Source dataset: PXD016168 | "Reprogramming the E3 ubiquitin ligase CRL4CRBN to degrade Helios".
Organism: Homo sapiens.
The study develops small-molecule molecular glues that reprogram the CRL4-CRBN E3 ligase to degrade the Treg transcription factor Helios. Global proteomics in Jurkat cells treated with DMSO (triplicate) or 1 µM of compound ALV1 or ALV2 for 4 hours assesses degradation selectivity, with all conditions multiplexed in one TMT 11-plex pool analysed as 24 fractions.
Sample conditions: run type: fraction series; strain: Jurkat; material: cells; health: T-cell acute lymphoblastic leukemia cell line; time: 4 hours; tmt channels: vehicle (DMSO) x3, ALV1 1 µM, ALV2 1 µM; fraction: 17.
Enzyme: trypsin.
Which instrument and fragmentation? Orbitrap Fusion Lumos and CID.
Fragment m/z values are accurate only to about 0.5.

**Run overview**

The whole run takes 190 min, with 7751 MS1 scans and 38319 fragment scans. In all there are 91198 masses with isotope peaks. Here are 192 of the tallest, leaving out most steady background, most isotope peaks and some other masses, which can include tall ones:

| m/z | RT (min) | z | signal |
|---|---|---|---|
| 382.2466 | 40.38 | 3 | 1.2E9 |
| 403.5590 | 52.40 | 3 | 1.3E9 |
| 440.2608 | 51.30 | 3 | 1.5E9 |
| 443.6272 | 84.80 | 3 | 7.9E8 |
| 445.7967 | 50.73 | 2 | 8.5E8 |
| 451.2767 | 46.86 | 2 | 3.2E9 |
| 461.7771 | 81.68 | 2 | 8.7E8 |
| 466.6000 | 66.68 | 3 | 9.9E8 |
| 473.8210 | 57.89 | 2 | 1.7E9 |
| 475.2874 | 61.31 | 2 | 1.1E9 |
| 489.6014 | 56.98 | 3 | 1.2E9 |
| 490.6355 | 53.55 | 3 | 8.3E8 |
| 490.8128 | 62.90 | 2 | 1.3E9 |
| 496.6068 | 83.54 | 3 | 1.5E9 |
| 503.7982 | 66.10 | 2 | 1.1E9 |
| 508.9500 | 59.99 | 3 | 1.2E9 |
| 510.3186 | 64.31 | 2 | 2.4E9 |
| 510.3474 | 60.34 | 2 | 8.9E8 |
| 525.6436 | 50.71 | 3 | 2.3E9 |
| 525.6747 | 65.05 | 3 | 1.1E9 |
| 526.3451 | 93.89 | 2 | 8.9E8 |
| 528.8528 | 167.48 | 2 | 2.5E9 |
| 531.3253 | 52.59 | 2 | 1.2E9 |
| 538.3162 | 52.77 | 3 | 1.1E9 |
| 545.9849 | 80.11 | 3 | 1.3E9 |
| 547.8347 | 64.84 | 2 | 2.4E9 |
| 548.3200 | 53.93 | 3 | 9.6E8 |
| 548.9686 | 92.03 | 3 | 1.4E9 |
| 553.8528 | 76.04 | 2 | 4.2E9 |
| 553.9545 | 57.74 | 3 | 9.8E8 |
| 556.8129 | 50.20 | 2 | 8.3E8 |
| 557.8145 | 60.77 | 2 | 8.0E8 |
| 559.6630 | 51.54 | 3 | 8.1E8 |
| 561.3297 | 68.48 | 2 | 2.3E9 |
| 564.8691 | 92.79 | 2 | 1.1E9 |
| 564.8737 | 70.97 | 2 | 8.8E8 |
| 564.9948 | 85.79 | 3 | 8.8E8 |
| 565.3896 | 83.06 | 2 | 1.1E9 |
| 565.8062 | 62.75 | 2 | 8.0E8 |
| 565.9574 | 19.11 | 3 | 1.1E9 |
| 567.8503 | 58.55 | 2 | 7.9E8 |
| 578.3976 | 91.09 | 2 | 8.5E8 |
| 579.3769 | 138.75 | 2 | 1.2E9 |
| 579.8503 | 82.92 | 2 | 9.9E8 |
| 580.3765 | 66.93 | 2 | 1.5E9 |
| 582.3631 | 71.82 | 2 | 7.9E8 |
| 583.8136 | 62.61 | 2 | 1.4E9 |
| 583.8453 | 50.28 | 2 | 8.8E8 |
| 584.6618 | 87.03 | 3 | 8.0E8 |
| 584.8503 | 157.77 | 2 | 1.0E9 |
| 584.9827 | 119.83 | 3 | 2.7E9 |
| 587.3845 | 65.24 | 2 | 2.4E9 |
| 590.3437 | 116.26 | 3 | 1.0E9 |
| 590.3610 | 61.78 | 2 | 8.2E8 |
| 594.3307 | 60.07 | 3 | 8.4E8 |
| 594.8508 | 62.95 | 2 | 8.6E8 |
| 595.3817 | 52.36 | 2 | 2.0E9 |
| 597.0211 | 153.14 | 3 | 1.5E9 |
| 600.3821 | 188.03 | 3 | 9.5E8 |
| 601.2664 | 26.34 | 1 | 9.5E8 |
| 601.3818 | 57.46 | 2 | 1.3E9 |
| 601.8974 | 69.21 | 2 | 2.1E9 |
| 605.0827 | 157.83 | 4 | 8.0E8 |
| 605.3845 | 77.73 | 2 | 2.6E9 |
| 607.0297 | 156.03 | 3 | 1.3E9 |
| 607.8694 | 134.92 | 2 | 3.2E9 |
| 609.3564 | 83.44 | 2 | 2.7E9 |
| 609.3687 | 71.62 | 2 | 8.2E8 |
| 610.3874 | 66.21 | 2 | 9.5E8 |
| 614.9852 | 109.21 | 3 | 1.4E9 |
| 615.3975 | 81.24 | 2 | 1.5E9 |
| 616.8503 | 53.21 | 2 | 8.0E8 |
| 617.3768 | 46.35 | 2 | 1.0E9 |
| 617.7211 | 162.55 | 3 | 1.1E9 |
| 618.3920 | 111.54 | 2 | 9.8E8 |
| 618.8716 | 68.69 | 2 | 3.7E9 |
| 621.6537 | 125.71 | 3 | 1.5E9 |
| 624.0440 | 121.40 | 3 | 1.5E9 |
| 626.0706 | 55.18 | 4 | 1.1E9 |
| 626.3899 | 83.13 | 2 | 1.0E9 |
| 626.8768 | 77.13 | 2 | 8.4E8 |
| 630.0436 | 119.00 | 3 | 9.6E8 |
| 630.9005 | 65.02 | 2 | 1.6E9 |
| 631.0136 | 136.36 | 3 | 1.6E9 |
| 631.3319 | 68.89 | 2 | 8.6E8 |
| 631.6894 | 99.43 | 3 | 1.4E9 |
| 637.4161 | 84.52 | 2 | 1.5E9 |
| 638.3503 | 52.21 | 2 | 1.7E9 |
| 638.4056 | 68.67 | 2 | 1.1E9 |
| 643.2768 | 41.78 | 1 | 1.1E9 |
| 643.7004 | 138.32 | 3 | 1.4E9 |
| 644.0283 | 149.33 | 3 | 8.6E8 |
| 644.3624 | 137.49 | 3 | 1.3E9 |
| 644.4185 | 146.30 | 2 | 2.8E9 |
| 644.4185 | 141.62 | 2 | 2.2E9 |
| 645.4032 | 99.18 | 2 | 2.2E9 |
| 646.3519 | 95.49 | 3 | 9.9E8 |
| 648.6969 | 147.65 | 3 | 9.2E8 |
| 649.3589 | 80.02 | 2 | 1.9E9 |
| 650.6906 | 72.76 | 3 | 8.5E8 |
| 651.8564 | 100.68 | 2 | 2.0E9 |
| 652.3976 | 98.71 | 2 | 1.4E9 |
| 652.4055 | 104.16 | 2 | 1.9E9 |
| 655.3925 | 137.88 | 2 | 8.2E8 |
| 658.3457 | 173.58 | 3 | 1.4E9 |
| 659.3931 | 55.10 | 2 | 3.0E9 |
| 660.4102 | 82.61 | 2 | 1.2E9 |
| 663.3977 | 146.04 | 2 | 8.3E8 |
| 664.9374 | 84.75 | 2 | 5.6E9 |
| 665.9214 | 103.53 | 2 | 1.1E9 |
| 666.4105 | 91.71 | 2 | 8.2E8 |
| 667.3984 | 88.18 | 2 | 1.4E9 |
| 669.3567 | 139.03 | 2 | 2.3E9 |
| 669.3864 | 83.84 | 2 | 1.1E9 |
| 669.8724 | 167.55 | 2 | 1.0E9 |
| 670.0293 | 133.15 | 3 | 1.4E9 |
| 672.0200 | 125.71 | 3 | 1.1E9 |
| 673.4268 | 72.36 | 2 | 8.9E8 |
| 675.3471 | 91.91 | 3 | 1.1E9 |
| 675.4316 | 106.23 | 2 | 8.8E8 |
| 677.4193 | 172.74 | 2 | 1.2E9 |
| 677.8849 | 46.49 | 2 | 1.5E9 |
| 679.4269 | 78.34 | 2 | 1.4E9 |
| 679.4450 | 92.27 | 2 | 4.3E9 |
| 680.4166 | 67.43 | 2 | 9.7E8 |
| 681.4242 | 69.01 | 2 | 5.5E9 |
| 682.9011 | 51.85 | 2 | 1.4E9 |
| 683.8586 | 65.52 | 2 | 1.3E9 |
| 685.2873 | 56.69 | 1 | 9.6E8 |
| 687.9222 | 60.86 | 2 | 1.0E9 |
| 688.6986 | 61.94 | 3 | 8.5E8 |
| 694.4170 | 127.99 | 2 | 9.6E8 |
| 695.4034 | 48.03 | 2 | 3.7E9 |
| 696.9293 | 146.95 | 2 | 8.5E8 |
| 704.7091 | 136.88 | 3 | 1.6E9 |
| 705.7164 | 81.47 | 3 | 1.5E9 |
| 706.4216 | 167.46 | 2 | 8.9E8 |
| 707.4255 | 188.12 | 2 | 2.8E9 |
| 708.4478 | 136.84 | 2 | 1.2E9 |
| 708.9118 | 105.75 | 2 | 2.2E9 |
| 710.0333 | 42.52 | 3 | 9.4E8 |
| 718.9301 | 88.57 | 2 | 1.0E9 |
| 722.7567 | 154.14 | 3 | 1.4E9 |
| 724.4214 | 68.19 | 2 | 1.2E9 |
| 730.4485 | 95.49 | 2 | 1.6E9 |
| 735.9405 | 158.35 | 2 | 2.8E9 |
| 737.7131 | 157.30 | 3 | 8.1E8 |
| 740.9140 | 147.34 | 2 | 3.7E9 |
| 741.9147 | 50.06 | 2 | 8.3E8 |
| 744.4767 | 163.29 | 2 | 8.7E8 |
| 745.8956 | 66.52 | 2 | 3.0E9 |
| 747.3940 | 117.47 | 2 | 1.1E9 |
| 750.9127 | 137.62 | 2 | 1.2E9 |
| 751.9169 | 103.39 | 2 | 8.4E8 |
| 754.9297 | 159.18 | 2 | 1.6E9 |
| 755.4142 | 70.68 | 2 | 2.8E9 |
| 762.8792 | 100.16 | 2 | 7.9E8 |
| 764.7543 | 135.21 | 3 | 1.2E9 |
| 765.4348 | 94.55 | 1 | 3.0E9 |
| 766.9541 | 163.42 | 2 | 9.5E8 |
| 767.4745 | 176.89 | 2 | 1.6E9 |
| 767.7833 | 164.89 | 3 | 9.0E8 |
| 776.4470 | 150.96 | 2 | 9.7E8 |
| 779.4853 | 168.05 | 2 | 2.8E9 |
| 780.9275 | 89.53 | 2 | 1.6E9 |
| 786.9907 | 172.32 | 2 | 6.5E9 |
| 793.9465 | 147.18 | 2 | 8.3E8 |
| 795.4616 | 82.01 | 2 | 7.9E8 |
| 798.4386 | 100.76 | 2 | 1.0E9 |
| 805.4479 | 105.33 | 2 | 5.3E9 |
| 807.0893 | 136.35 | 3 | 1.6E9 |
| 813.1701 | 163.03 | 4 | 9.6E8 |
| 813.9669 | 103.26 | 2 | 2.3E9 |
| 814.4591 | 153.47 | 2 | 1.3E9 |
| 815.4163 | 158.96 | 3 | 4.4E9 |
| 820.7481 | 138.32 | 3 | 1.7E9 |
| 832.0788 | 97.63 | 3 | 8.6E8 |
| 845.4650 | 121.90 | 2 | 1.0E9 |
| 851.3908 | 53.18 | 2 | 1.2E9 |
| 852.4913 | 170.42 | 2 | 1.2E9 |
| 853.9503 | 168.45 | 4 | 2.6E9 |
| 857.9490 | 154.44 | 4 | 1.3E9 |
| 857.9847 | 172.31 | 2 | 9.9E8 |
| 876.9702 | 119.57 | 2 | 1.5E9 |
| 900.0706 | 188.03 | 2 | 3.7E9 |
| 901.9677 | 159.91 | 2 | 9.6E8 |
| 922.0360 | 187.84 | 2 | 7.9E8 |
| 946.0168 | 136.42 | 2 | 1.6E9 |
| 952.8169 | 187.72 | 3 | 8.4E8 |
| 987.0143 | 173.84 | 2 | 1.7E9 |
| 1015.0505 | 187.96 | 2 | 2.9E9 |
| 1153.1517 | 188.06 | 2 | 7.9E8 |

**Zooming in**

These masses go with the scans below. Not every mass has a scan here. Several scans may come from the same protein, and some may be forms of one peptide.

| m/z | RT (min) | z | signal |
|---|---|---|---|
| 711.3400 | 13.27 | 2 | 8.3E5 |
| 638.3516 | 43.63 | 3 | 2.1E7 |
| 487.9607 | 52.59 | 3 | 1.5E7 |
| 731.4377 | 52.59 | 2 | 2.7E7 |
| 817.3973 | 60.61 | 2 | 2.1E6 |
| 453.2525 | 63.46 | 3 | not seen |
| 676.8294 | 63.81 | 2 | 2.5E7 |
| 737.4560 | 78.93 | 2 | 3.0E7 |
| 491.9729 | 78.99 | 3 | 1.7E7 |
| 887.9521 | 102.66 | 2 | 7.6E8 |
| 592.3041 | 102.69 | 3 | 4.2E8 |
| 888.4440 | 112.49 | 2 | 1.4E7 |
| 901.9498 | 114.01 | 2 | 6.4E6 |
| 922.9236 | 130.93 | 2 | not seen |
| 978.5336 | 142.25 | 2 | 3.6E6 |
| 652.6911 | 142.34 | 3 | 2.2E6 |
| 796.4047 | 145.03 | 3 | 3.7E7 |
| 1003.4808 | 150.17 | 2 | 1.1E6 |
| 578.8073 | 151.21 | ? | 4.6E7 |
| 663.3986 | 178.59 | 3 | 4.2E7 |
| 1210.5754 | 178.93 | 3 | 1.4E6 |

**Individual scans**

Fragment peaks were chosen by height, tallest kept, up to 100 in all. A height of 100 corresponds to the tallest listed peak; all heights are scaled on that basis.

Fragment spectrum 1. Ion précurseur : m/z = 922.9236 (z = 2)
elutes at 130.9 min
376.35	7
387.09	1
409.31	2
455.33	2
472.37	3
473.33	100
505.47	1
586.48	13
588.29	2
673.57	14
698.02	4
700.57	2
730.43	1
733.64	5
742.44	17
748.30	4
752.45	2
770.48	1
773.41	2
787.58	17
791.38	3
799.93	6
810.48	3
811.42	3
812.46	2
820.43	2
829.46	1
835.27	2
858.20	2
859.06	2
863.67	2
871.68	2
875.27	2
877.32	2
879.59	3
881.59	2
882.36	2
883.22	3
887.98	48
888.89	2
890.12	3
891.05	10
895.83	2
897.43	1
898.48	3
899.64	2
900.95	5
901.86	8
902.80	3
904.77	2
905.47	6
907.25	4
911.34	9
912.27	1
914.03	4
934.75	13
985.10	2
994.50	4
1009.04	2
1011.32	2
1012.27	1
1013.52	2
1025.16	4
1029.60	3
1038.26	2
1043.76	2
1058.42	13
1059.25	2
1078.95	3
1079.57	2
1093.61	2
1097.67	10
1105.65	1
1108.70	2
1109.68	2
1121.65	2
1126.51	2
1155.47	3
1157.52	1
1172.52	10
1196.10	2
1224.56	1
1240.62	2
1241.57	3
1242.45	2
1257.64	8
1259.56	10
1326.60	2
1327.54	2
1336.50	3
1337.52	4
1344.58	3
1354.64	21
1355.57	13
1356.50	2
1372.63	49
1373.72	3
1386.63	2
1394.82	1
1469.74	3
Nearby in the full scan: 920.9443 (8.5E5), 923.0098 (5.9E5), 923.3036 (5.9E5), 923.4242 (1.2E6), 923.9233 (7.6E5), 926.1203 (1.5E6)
Peptide: MDDPEC(cam)YFNSLPK(tmt)
Reliability: 99%
What each peak is:
ion	m/z
y(1)	376.35
y(2)	473.33
y(3)	586.48
y(4)	673.57
y(5)	787.58
y(6)	934.75
y(7)	1097.67
y(8)	1257.64
y(10) 2+	742.44
y(11) 2+	799.93
b(5)	588.29
b(6)	748.30
b(7)	911.34
b(8)	1058.42
b(9)	1172.52
b(10)	1259.56
b(11)	1372.63
b(12)	1469.74
y(8)-NH3	1240.62
b(9)-NH3	1155.47
b(10)-H2O	1241.57
b(11)-H2O	1354.64
a(11)	1344.58
prec-H2O 2+	914.03
b(7) iso1	912.27
b(8) iso1	1059.25
b(11) iso1	1373.72

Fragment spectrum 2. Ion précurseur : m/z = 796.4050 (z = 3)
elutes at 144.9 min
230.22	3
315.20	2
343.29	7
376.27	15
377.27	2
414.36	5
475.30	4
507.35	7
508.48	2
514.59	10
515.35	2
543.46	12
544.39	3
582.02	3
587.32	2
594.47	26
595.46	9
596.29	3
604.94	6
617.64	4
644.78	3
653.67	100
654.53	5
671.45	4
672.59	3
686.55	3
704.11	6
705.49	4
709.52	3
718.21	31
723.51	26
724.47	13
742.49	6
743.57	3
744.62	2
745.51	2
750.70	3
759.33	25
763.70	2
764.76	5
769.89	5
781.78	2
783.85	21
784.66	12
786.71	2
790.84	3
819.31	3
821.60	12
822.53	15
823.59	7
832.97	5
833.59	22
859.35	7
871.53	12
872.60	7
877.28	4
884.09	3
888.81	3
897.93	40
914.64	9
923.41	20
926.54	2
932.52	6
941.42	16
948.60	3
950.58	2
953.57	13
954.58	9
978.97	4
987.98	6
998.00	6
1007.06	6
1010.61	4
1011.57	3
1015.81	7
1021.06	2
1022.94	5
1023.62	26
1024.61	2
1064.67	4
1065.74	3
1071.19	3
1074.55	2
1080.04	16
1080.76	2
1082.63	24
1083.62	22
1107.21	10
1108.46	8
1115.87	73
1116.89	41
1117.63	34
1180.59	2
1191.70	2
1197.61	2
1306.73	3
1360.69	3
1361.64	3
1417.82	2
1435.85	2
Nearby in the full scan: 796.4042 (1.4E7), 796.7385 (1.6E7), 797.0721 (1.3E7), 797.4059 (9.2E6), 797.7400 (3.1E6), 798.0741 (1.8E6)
Peptide: (tmt)-LAEQAERYDEMVESMK(tmt)
Reliability: 99%
What each peak is:
ion	m/z
y(1)	376.27
y(2)	507.35
y(3)	594.47
y(4)	723.51
y(5)	822.53
y(6)	953.57
y(7)	1082.63
y(8)	1197.61
y(9)	1360.69
y(10) 2+	759.33
y(13) 2+	923.41
b(1)	343.29
b(2)	414.36
b(3)	543.46
b(4)	671.45
b(5)	742.49
b(6)	871.53
b(7) 2+	514.59
b(9) 2+	653.67
b(10) 2+	718.21
b(11) 2+	783.85
b(12) 2+	832.97
b(13) 2+	897.93
b(14) 2+	941.42
y(4)-H2O	705.49
y(7)-H2O	1064.67
b(7)-NH3	1010.61
y(1) iso1	377.27
y(2) iso1	508.48
b(3) iso1	544.39
y(3) iso1	595.46
b(5) iso1	743.57
b(6) iso1	872.60
y(6) iso1	954.58
y(7)-H2O iso1	1065.74
y(9) iso1	1361.64

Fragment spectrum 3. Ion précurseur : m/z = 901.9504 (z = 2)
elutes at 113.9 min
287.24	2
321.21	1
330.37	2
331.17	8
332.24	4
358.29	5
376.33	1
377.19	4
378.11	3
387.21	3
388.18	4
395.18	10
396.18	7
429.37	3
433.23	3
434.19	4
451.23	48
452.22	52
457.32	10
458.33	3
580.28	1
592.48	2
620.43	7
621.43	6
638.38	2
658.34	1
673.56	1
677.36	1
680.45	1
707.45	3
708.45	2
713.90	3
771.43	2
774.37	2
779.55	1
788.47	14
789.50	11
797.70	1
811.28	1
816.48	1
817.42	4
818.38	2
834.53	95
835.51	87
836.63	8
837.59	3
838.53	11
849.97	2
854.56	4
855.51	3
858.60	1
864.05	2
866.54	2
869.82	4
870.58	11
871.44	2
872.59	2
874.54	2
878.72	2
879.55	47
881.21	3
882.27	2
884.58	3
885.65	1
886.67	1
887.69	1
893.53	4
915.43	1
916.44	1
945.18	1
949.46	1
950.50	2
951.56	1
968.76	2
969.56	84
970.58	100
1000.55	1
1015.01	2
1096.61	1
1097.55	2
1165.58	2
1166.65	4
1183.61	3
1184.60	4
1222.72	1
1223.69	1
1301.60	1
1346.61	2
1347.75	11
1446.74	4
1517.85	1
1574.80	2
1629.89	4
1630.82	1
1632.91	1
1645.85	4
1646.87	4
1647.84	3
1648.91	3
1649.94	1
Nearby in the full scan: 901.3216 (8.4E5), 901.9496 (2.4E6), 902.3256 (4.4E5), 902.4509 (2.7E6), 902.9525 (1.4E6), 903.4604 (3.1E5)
Peptide: (tmt)-GAVYSFDPVGS(fo)YQR
Reliability: 75%
Not ruled out: other (prob. 25%)
What each peak is:
ion	m/z
y(5)	638.38
y(7)	834.53
y(10)	1183.61
y(11)	1346.61
b(2)	358.29
b(3)	457.32
b(4)	620.43
b(5)	707.45
b(6)	854.56
b(7)	969.56
b(10)	1222.72
y(7)-NH3	817.42
y(10)-NH3	1166.65
a(2)	330.37
a(3)	429.37
b(3) iso1	458.33
y(7)-NH3 iso1	818.38
b(10) iso1	1223.69

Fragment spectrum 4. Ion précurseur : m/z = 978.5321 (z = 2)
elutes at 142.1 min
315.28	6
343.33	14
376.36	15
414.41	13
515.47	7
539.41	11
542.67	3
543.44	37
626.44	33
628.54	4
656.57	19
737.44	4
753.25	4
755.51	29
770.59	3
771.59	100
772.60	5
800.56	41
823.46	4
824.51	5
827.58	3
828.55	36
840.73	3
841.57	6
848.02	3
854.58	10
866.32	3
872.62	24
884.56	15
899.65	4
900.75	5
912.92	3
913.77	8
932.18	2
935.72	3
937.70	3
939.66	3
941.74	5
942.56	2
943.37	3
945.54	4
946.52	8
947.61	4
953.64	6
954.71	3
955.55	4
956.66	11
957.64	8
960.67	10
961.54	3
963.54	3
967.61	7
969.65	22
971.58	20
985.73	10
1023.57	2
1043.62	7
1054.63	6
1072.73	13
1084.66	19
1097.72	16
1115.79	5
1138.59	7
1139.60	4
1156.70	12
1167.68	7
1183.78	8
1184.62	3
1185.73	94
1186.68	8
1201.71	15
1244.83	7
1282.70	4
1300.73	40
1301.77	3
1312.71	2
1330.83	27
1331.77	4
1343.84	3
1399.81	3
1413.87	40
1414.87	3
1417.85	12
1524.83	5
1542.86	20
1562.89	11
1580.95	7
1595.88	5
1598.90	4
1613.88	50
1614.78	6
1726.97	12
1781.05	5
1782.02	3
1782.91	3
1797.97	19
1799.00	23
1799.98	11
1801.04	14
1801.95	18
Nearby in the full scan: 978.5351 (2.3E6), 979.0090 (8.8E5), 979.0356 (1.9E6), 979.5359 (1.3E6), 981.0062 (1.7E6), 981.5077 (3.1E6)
Peptide: (tmt)-IAELDTLSEESYK(tmt)
Reliability: 99%
What each peak is:
ion	m/z
y(1)	376.36
y(2)	539.41
y(3)	626.44
y(4)	755.51
y(5)	884.56
y(6)	971.58
y(7)	1084.66
y(8)	1185.73
y(9)	1300.73
y(10)	1413.87
y(11)	1542.86
y(12)	1613.88
b(1)	343.33
b(2)	414.41
b(3)	543.44
b(4)	656.57
b(5)	771.59
b(6)	872.62
b(7)	985.73
b(8)	1072.73
b(9)	1201.71
b(10)	1330.83
b(11)	1417.85
b(12)	1580.95
y(4)-H2O	737.44
y(6)-H2O	953.64
y(8)-H2O	1167.68
y(9)-H2O	1282.70
y(11)-H2O	1524.83
y(12)-H2O	1595.88
b(6)-H2O	854.58
b(7)-H2O	967.61
b(8)-H2O	1054.63
b(9)-H2O	1183.78
b(10)-H2O	1312.71
b(11)-H2O	1399.81
b(12)-H2O	1562.89
a(1)	315.28
a(3)	515.47
a(4)	628.54
prec-H2O 2+	969.65
b(5) iso1	772.60
y(6)-H2O iso1	954.71
b(9)-H2O iso1	1184.62
y(8) iso1	1186.68
y(9) iso1	1301.77
b(10) iso1	1331.77
y(10) iso1	1414.87
y(12) iso1	1614.78

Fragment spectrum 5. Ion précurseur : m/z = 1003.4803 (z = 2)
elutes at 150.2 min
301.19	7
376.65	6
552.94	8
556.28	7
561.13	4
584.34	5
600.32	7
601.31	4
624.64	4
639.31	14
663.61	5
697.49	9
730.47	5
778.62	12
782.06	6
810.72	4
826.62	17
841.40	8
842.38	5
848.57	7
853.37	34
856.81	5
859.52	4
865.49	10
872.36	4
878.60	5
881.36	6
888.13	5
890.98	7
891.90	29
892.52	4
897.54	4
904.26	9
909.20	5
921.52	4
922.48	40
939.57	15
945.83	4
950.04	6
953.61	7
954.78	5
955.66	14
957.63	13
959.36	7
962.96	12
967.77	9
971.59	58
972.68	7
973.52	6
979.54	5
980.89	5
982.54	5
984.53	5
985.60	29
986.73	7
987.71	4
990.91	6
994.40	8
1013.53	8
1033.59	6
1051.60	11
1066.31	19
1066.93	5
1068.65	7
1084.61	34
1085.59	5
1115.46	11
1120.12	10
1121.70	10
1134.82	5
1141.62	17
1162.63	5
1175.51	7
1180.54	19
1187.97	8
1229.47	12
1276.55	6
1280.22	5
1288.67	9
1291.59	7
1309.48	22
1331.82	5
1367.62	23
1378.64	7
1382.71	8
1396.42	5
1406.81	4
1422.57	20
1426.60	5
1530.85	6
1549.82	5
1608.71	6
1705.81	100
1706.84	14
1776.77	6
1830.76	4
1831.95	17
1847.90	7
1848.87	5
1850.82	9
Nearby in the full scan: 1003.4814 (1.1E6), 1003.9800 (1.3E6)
Peptide: (tmt)-APWIEQ(deam)EGPEYWDR
Reliability: 99%
What each peak is:
ion	m/z
y(4)	639.31
y(6)	865.49
y(7)	922.48
y(8)	1051.60
y(9)	1180.54
y(10)	1309.48
y(11)	1422.57
y(12)	1608.71
y(13)	1705.81
y(13) 2+	853.37
b(1)	301.19
b(3)	584.34
b(4)	697.49
b(5)	826.62
b(6)	955.66
b(7)	1084.61
b(8)	1141.62
b(10)	1367.62
b(11)	1530.85
b(13)	1831.95
y(8)-H2O	1033.59
y(9)-H2O	1162.63
y(10)-H2O	1291.59
a(3)	556.28
b(7) iso1	1085.59
y(13) iso1	1706.84

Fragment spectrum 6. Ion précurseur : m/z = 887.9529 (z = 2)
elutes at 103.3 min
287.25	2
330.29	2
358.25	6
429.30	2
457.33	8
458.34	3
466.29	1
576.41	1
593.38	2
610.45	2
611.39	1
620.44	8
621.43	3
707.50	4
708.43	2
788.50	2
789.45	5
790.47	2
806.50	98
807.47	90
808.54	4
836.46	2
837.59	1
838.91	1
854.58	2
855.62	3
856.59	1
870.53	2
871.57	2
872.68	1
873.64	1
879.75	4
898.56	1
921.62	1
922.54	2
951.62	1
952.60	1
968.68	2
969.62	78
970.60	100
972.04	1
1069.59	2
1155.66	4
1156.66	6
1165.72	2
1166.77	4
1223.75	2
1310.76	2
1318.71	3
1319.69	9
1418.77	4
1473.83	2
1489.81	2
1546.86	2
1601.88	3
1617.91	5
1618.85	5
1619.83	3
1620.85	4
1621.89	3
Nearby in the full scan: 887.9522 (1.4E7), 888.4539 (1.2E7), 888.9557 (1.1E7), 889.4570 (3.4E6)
Peptide: (tmt)-GAVYSFDPVGSYQR
Reliability: 99%
What each peak is:
ion	m/z
y(3)	466.29
y(5)	610.45
y(7)	806.50
y(10)	1155.66
y(11)	1318.71
b(1)	287.25
b(2)	358.25
b(3)	457.33
b(4)	620.44
b(5)	707.50
b(6)	854.58
b(7)	969.62
b(9)	1165.72
y(7)-H2O	788.50
y(7)-NH3	789.45
a(2)	330.29
b(3) iso1	458.34
b(4) iso1	621.43
b(5) iso1	708.43
y(7)-NH3 iso1	790.47

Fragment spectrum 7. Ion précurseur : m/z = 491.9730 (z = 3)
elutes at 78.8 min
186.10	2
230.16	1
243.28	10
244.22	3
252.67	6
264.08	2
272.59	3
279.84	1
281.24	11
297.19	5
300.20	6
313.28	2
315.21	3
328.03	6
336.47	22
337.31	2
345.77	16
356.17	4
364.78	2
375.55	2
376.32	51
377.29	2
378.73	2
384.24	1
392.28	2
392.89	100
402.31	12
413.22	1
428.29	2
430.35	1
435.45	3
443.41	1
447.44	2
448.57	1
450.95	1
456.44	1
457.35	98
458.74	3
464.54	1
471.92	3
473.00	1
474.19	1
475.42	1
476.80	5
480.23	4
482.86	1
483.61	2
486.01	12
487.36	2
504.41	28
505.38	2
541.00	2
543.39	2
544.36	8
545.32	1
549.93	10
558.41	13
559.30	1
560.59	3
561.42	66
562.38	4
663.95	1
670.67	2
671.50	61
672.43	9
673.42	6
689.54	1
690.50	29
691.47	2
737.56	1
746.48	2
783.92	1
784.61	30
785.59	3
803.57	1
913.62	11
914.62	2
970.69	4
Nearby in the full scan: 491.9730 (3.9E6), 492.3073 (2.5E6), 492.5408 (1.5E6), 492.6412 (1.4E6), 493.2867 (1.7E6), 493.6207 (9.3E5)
Peptide: (tmt)-TVQILEGQK(tmt)
Reliability: 99%
What each peak is:
ion	m/z
y(1)	376.32
y(2)	504.41
y(3)	561.42
y(3) 2+	281.24
y(4)	690.50
y(4) 2+	345.77
b(3)	558.41
b(4)	671.50
b(4) 2+	336.47
b(5)	784.61
b(5) 2+	392.89
b(6)	913.62
b(6) 2+	457.35
b(7)	970.69
b(8) 2+	549.93
y(3)-H2O	543.39
y(3)-NH3	544.36
b(7)-H2O 2+	476.80
b(8)-H2O 2+	541.00
a(2) or y(5) 2+	402.31
y(1) iso1	377.29
y(2) iso1	505.38
y(3)-NH3 iso1	545.32
b(3) iso1	559.30
y(3) iso1	562.38
b(4) iso1	672.43
y(4) iso1	691.47
b(5) iso1	785.59
b(6) iso1	914.62

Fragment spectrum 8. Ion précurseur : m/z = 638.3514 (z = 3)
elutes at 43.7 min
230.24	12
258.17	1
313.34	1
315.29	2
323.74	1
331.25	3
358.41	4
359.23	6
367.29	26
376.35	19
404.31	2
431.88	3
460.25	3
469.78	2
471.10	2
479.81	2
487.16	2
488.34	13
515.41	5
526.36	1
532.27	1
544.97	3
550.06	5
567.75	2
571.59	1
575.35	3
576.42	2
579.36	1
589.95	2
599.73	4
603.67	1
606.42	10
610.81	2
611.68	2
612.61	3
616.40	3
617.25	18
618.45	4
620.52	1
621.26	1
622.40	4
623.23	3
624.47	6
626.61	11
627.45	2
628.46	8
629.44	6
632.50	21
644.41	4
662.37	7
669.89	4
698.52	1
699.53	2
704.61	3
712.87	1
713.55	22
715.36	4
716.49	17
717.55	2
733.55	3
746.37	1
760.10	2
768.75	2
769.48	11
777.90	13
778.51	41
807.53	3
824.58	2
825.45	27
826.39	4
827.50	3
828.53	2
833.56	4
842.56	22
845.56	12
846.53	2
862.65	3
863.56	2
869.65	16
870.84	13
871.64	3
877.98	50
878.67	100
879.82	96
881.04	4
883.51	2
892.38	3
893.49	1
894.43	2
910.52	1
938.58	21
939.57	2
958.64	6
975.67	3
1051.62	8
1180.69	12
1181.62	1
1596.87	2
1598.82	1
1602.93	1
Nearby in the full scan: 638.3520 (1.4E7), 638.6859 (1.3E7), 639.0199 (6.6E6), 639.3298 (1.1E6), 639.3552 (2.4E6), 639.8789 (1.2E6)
Peptide: (tmt)-EESSYILESNRK(tmt)
Reliability: 99%
What each peak is:
ion	m/z
y(1)	376.35
y(4)	733.55
y(4) 2+	367.29
y(5)	862.65
y(5) 2+	431.88
y(6)	975.67
y(7) 2+	544.97
y(8) 2+	626.61
y(9) 2+	669.89
y(10) 2+	713.55
y(11) 2+	777.90
b(3)	575.35
b(4)	662.37
b(5)	825.45
b(6)	938.58
b(6) 2+	469.78
b(7)	1051.62
b(8)	1180.69
y(2)-NH3	515.41
y(3)-H2O	628.46
y(4)-NH3	716.49
y(5)-NH3	845.56
y(6)-NH3	958.64
y(10)-H2O 2+	704.61
b(4)-H2O	644.41
b(5)-H2O	807.53
a(1)	331.25
a(2)	460.25
b(2) or y(6) 2+	488.34
prec-H2O 3+	632.50
y(4)-NH3 iso1	717.55
b(5) iso1	826.39
y(5)-NH3 iso1	846.53
y(5) iso1	863.56
b(6) iso1	939.57
b(8) iso1	1181.62

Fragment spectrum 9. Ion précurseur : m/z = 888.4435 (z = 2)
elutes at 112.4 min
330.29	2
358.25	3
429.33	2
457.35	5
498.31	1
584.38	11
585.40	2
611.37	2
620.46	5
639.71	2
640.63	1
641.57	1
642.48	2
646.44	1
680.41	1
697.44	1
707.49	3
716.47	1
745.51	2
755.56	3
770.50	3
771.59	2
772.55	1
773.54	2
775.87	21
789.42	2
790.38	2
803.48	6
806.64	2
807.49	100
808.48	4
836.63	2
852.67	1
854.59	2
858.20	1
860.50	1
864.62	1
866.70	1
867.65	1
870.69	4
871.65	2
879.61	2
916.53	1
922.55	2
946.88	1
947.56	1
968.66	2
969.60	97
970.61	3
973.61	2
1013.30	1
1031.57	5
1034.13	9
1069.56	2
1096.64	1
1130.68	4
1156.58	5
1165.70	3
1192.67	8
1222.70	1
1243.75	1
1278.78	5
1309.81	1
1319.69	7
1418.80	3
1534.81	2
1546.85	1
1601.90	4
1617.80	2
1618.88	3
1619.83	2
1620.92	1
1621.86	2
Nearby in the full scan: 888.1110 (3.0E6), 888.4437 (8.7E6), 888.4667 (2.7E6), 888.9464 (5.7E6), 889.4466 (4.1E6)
Relative to scan 6, the neutral mass is about 0.98 Da heavier. The peaks in common include scan 6's b(2), b(3), b(4), b(5), b(6), b(7) and b(9).
Peptide: (tmt)-GAVYSFDPVGSYQ(deam)R
Reliability: 98%
What each peak is:
ion	m/z
y(5)	611.37
y(7)	807.49
y(10)	1156.58
y(11)	1319.69
y(12)	1418.80
y(13) 2+	745.51
b(2)	358.25
b(3)	457.35
b(4)	620.46
b(5)	707.49
b(6)	854.59
b(7)	969.60
b(9)	1165.70
b(13)	1601.90
y(7)-H2O	789.42
a(3)	429.33
prec-H2O 2+	879.61
y(7) iso1	808.48
b(7) iso1	970.61

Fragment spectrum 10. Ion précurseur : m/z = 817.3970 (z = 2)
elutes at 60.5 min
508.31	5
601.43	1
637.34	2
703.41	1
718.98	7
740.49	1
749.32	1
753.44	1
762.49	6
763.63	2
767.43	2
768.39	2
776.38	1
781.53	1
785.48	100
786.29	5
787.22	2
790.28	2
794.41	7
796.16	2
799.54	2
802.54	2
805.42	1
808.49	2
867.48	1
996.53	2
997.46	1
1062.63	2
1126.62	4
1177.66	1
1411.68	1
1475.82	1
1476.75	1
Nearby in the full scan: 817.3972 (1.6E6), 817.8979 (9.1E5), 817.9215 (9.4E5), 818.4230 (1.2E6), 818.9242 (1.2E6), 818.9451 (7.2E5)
Peptide: (tmt)-YDEMVES(fo)M(ox)K(tmt)
Reliability: 40%
Not ruled out: other (prob. 60%)
What each peak is:
ion	m/z
y(7)	1126.62
b(2)	508.31
b(4)	768.39
b(5)	867.48
b(6)	996.53
prec-H2O 2+	808.49

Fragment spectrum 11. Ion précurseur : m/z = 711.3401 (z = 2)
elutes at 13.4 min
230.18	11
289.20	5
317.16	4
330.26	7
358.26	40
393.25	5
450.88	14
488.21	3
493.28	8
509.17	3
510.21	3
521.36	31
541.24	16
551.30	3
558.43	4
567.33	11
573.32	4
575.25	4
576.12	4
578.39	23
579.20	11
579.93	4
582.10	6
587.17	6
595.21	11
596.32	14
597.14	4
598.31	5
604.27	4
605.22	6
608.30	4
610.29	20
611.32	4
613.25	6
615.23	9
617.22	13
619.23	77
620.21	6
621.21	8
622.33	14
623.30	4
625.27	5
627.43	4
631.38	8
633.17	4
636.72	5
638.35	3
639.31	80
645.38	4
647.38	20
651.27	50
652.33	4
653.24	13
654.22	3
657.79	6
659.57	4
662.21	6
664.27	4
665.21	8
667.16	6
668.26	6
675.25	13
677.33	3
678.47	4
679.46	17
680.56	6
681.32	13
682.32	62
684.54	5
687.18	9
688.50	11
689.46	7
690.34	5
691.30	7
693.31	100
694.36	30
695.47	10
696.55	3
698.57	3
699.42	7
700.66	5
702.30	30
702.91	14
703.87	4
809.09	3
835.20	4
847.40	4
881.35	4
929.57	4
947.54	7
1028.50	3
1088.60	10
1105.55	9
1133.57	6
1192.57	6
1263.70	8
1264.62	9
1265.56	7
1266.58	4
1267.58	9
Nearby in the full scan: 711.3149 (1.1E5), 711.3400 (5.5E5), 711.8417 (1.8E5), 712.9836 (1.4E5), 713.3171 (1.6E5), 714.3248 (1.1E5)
Peptide: (tmt)-SGGGGGGGGSSWGGR
Reliability: 90%
What each peak is:
ion	m/z
y(14)	1105.55
b(1)	317.16
b(4)	488.21
b(11)	947.54
b(12)	1133.57
b(11)-H2O	929.57
y(6)-H2O or a(7)	631.38
prec-H2O 2+	702.30

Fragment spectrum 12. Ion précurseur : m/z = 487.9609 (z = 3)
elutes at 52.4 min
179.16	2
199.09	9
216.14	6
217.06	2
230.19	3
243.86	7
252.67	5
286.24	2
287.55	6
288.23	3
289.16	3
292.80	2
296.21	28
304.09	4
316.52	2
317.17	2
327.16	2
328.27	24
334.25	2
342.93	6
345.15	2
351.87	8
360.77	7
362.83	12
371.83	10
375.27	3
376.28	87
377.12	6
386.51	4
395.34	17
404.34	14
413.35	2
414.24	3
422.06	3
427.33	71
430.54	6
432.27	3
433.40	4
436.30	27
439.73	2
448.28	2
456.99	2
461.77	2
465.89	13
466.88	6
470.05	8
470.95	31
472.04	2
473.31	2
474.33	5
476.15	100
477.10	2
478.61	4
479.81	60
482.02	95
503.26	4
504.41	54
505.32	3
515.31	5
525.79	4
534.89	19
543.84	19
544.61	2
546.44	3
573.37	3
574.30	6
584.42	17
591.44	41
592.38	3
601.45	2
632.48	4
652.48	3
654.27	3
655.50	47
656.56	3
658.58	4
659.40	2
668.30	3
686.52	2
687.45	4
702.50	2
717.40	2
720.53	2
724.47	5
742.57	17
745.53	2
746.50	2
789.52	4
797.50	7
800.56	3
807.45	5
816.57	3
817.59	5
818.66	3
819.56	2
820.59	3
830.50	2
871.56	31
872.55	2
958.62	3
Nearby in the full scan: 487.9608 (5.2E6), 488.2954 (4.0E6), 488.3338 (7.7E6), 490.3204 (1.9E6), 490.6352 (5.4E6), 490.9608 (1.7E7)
Peptide: (tmt)-LQIASESQK(tmt)
Reliability: 99%
What each peak is:
ion	m/z
y(1)	376.28
y(2)	504.41
y(3)	591.44
y(3) 2+	296.21
y(4)	720.53
y(4) 2+	360.77
y(5)	807.45
y(5) 2+	404.34
b(3)	584.42
b(4)	655.50
b(4) 2+	328.27
b(5)	742.57
b(5) 2+	371.83
b(6)	871.56
b(6) 2+	436.30
b(7)	958.62
b(7) 2+	479.81
b(8) 2+	543.84
y(3)-H2O	573.37
y(5)-H2O 2+	395.34
b(5)-H2O 2+	362.83
b(6)-H2O 2+	427.33
b(7)-H2O 2+	470.95
b(8)-H2O 2+	534.89
prec-H2O 3+	482.02
y(1) iso1	377.12
y(2) iso1	505.32
y(3) iso1	592.38
b(4) iso1	656.56
b(6) iso1	872.55

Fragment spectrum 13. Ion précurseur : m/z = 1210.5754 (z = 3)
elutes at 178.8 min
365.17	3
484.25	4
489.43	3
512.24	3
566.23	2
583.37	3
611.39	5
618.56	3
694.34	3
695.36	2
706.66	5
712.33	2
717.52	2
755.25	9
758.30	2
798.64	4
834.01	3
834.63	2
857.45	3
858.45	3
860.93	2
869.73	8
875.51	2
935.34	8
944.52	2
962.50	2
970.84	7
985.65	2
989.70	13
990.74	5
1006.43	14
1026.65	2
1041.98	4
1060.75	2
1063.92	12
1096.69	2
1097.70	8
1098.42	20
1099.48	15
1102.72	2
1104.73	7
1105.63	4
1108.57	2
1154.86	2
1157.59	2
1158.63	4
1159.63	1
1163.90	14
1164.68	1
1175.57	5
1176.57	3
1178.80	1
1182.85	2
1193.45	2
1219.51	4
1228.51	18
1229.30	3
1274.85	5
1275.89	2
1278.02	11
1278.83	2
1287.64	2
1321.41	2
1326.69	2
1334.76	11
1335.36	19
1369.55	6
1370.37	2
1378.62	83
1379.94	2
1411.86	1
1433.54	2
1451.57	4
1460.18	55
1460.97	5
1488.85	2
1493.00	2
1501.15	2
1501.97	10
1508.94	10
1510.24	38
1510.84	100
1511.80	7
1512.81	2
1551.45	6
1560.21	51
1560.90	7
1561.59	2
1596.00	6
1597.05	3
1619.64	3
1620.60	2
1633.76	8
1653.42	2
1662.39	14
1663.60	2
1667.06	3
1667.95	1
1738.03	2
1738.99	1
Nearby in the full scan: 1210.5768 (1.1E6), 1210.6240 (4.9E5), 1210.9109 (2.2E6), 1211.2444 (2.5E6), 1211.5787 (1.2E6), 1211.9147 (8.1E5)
Peptide: C(cam)FGFVTYSNVEEADAAMAASPHAVDGNTVELK(tmt)
Reliability: 99%
What each peak is:
ion	m/z
y(2)	489.43
y(3)	618.56
y(7)	989.70
y(8)	1104.73
y(10)	1274.85
y(12)	1508.94
y(12) 2+	755.25
y(13)	1596.00
y(13) 2+	798.64
y(14)	1667.06
y(14) 2+	834.01
y(15) 2+	869.73
y(18) 2+	1006.43
y(19) 2+	1063.92
y(21) 2+	1163.90
y(22) 2+	1228.51
y(23) 2+	1278.02
y(24) 2+	1334.76
y(25) 2+	1378.62
y(26) 2+	1460.18
y(27) 2+	1510.24
y(28) 2+	1560.21
y(29) 2+	1633.76
b(3)	365.17
b(4)	512.24
b(5)	611.39
b(6)	712.33
b(7)	875.51
b(10)	1175.57
b(14)	1619.64
b(6)-H2O	694.34
b(7)-H2O	857.45
a(4)	484.25
y(7) iso1	990.74
y(8) iso1	1105.63
b(10) iso1	1176.57
y(10) iso1	1275.89
y(13) iso1	1597.05
b(14) iso1	1620.60
y(14) iso1	1667.95

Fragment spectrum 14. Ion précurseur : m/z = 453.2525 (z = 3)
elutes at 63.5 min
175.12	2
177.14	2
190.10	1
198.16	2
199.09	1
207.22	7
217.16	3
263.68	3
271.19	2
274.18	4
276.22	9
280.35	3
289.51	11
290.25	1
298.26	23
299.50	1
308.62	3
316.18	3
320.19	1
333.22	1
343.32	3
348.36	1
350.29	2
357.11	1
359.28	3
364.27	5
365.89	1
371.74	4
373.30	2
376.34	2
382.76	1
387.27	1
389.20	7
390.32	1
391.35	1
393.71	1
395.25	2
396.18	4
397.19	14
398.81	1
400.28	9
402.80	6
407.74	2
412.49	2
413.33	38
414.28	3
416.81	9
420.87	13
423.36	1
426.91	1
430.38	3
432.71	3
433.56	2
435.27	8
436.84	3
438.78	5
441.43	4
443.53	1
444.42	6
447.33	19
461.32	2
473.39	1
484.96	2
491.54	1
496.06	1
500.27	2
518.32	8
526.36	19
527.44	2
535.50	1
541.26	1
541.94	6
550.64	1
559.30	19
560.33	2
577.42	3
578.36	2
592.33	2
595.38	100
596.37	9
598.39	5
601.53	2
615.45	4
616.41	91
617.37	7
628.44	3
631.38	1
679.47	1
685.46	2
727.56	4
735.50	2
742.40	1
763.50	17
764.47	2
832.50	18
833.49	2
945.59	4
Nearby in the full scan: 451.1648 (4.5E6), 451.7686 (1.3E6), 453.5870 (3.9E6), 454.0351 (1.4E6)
Peptide: (tmt)-LSEGFS(-h2o)IHTR
Reliability: 90%
What each peak is:
ion	m/z
y(2)	276.22
y(3)	413.33
y(4)	526.36
y(4) 2+	263.68
y(5)	595.38
y(5) 2+	298.26
y(6) 2+	371.74
y(7) 2+	400.28
b(1)	343.32
b(2)	430.38
b(3)	559.30
b(4)	616.41
b(5)	763.50
b(6)	832.50
b(6) 2+	416.81
b(7)	945.59
b(8) 2+	541.94
y(5)-H2O	577.42
b(4)-H2O	598.39
b(6)-H2O 2+	407.74
prec-H2O 3+	447.33
y(3) iso1	414.28
y(4) iso1	527.44
b(3) iso1	560.33
y(5) iso1	596.37
b(4) iso1	617.37
b(5) iso1	764.47
b(6) iso1	833.49

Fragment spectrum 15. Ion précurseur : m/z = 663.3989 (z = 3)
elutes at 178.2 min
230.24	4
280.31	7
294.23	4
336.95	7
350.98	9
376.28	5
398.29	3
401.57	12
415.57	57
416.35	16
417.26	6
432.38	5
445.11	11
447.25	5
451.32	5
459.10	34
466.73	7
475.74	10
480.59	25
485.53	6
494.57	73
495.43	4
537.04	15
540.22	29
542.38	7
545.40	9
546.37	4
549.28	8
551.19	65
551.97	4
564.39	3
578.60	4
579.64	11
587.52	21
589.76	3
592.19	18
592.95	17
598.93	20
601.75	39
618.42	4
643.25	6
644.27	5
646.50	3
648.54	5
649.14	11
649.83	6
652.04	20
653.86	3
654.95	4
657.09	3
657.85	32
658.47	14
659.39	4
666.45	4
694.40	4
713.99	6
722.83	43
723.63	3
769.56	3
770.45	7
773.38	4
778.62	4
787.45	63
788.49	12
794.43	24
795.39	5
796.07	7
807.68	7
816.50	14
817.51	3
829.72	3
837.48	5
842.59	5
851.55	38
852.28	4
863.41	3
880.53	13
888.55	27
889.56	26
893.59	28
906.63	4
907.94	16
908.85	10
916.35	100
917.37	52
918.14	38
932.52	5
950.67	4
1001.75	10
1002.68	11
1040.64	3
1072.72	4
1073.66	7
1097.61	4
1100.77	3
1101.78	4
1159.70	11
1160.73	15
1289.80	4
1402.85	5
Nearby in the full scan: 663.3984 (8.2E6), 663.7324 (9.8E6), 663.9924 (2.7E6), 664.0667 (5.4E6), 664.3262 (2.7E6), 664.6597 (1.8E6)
Peptide: (tmt)-K(tmt)LESALTELEQLR
Reliability: 99%
What each peak is:
ion	m/z
y(3)	416.35
y(4)	545.40
y(5)	658.47
y(6)	787.45
y(7)	888.55
y(7) 2+	445.11
y(8)	1001.75
y(9)	1072.72
y(9) 2+	537.04
y(10)	1159.70
b(1)	587.52
b(1) 2+	294.23
b(2) 2+	350.98
b(3)	829.72
b(3) 2+	415.57
b(4) 2+	459.10
b(5) 2+	494.57
b(6)	1100.77
b(6) 2+	551.19
b(7) 2+	601.75
b(9) 2+	722.83
b(12) 2+	907.94
y(3)-H2O	398.29
y(6)-NH3	770.45
prec-H2O 3+	657.85
y(3) iso1	417.26
y(4) iso1	546.37
y(5) iso1	659.39
y(6) iso1	788.49

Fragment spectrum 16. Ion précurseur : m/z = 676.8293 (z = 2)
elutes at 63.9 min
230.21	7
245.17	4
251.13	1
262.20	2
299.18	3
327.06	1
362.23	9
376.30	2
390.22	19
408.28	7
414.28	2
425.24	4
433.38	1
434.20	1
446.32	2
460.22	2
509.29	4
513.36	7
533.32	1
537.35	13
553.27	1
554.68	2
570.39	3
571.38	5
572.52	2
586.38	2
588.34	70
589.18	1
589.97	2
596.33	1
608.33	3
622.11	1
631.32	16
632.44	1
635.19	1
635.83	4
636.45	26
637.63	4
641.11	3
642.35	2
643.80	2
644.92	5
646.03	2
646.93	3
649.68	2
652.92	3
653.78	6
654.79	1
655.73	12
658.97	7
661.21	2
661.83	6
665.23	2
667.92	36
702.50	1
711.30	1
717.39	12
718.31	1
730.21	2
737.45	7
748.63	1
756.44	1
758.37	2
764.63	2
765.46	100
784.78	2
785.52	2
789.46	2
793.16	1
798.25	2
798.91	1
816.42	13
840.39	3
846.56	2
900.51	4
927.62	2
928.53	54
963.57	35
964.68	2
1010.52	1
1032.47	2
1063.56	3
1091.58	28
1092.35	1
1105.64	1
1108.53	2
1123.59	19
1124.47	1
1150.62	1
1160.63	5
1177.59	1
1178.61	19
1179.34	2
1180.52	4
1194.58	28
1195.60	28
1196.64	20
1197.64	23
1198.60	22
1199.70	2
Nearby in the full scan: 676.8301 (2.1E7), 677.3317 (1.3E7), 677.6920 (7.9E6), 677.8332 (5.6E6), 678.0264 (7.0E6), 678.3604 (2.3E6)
Peptide: (tmt)-C(cam)FVEYYSR
Reliability: 99%
What each peak is:
ion	m/z
y(2)	262.20
y(3)	425.24
y(4)	588.34
y(5)	717.39
y(6)	816.42
y(7)	963.57
b(1)	390.22
b(2)	537.35
b(3)	636.45
b(4)	765.46
b(5)	928.53
b(6)	1091.58
b(7)	1178.61
y(2)-NH3	245.17
y(3)-NH3	408.28
y(4)-H2O	570.39
y(4)-NH3	571.38
b(7)-H2O	1160.63
a(1)	362.23
a(2)	509.29
a(3)	608.33
a(4)	737.45
a(5)	900.51
a(6)	1063.56
prec-H2O 2+	667.92
y(4)-NH3 iso1	572.52
y(4) iso1	589.18
b(3) iso1	637.63
y(5) iso1	718.31
y(7) iso1	964.68

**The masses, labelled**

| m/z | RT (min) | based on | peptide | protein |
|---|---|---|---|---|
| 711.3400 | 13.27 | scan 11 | (tmt)-SGGGGGGGGSSWGGR | HNRNPA0 |
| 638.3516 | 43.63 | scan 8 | (tmt)-EESSYILESNRK(tmt) | RUFY3 |
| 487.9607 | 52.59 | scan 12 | (tmt)-LQIASESQK(tmt) | BUB1B |
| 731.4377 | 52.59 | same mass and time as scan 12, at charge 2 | (tmt)-LQIASESQK(tmt) | BUB1B |
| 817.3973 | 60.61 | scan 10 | (tmt)-YDEMVES(fo)M(ox)K(tmt) (only a guess) | YWHAE, if the peptide is right |
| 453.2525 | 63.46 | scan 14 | (tmt)-LSEGFS(-h2o)IHTR | PSMB1 |
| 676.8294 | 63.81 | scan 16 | (tmt)-C(cam)FVEYYSR | NCBP2 |
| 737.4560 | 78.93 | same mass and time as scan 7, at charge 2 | (tmt)-TVQILEGQK(tmt) | BUB1B |
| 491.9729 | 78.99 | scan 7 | (tmt)-TVQILEGQK(tmt) | BUB1B |
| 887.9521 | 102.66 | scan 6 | (tmt)-GAVYSFDPVGSYQR | PSMB1 |
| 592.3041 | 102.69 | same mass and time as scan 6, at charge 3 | (tmt)-GAVYSFDPVGSYQR | PSMB1 |
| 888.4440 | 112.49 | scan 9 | (tmt)-GAVYSFDPVGSYQ(deam)R | PSMB1 |
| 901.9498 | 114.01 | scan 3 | (tmt)-GAVYSFDPVGS(fo)YQR (uncertain) | PSMB1, if the peptide is right |
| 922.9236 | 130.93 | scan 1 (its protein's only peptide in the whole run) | MDDPEC(cam)YFNSLPK(tmt) | KYAT3 (rests on one peptide) |
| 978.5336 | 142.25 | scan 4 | (tmt)-IAELDTLSEESYK(tmt) | YWHAE (or a close relative) |
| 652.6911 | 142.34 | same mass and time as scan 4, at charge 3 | (tmt)-IAELDTLSEESYK(tmt) | YWHAE (or a close relative) |
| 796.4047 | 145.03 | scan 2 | (tmt)-LAEQAERYDEMVESMK(tmt) | YWHAE |
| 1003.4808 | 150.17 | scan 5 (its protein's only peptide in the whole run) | (tmt)-APWIEQ(deam)EGPEYWDR | HLA-B (rests on one peptide) |
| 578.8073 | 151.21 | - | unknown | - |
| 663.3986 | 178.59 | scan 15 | (tmt)-K(tmt)LESALTELEQLR | TPR |
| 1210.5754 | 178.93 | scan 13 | C(cam)FGFVTYSNVEEADAAMAASPHAVDGNTVELK(tmt) | HNRNPA0 |

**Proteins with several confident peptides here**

- Scans 2 and 4: 2 peptides of 14-3-3 protein epsilon (YWHAE, P62258). These scans cover residues 13-28 and 203-215 of its 255 residues. 1 of the peptides could also come from a close relative. Scan 10 may belong here too.
- Scans 6, 9 and 14: 2 peptides of Proteasome subunit beta type-1 (PSMB1, P20618). These scans cover residues 57-66 and 147-160 of its 241 residues. Scan 3 may belong here too.
- Scans 7 and 12: 2 peptides of Mitotic checkpoint serine/threonine-protein kinase BUB1 beta (BUB1B, O60566). These scans cover residues 480-488 and 932-940 of its 1050 residues.
- Scans 11 and 13: 2 peptides of Heterogeneous nuclear ribonucleoprotein A0 (HNRNPA0, Q13151). These scans cover residues 49-80 and 270-284 of its 305 residues.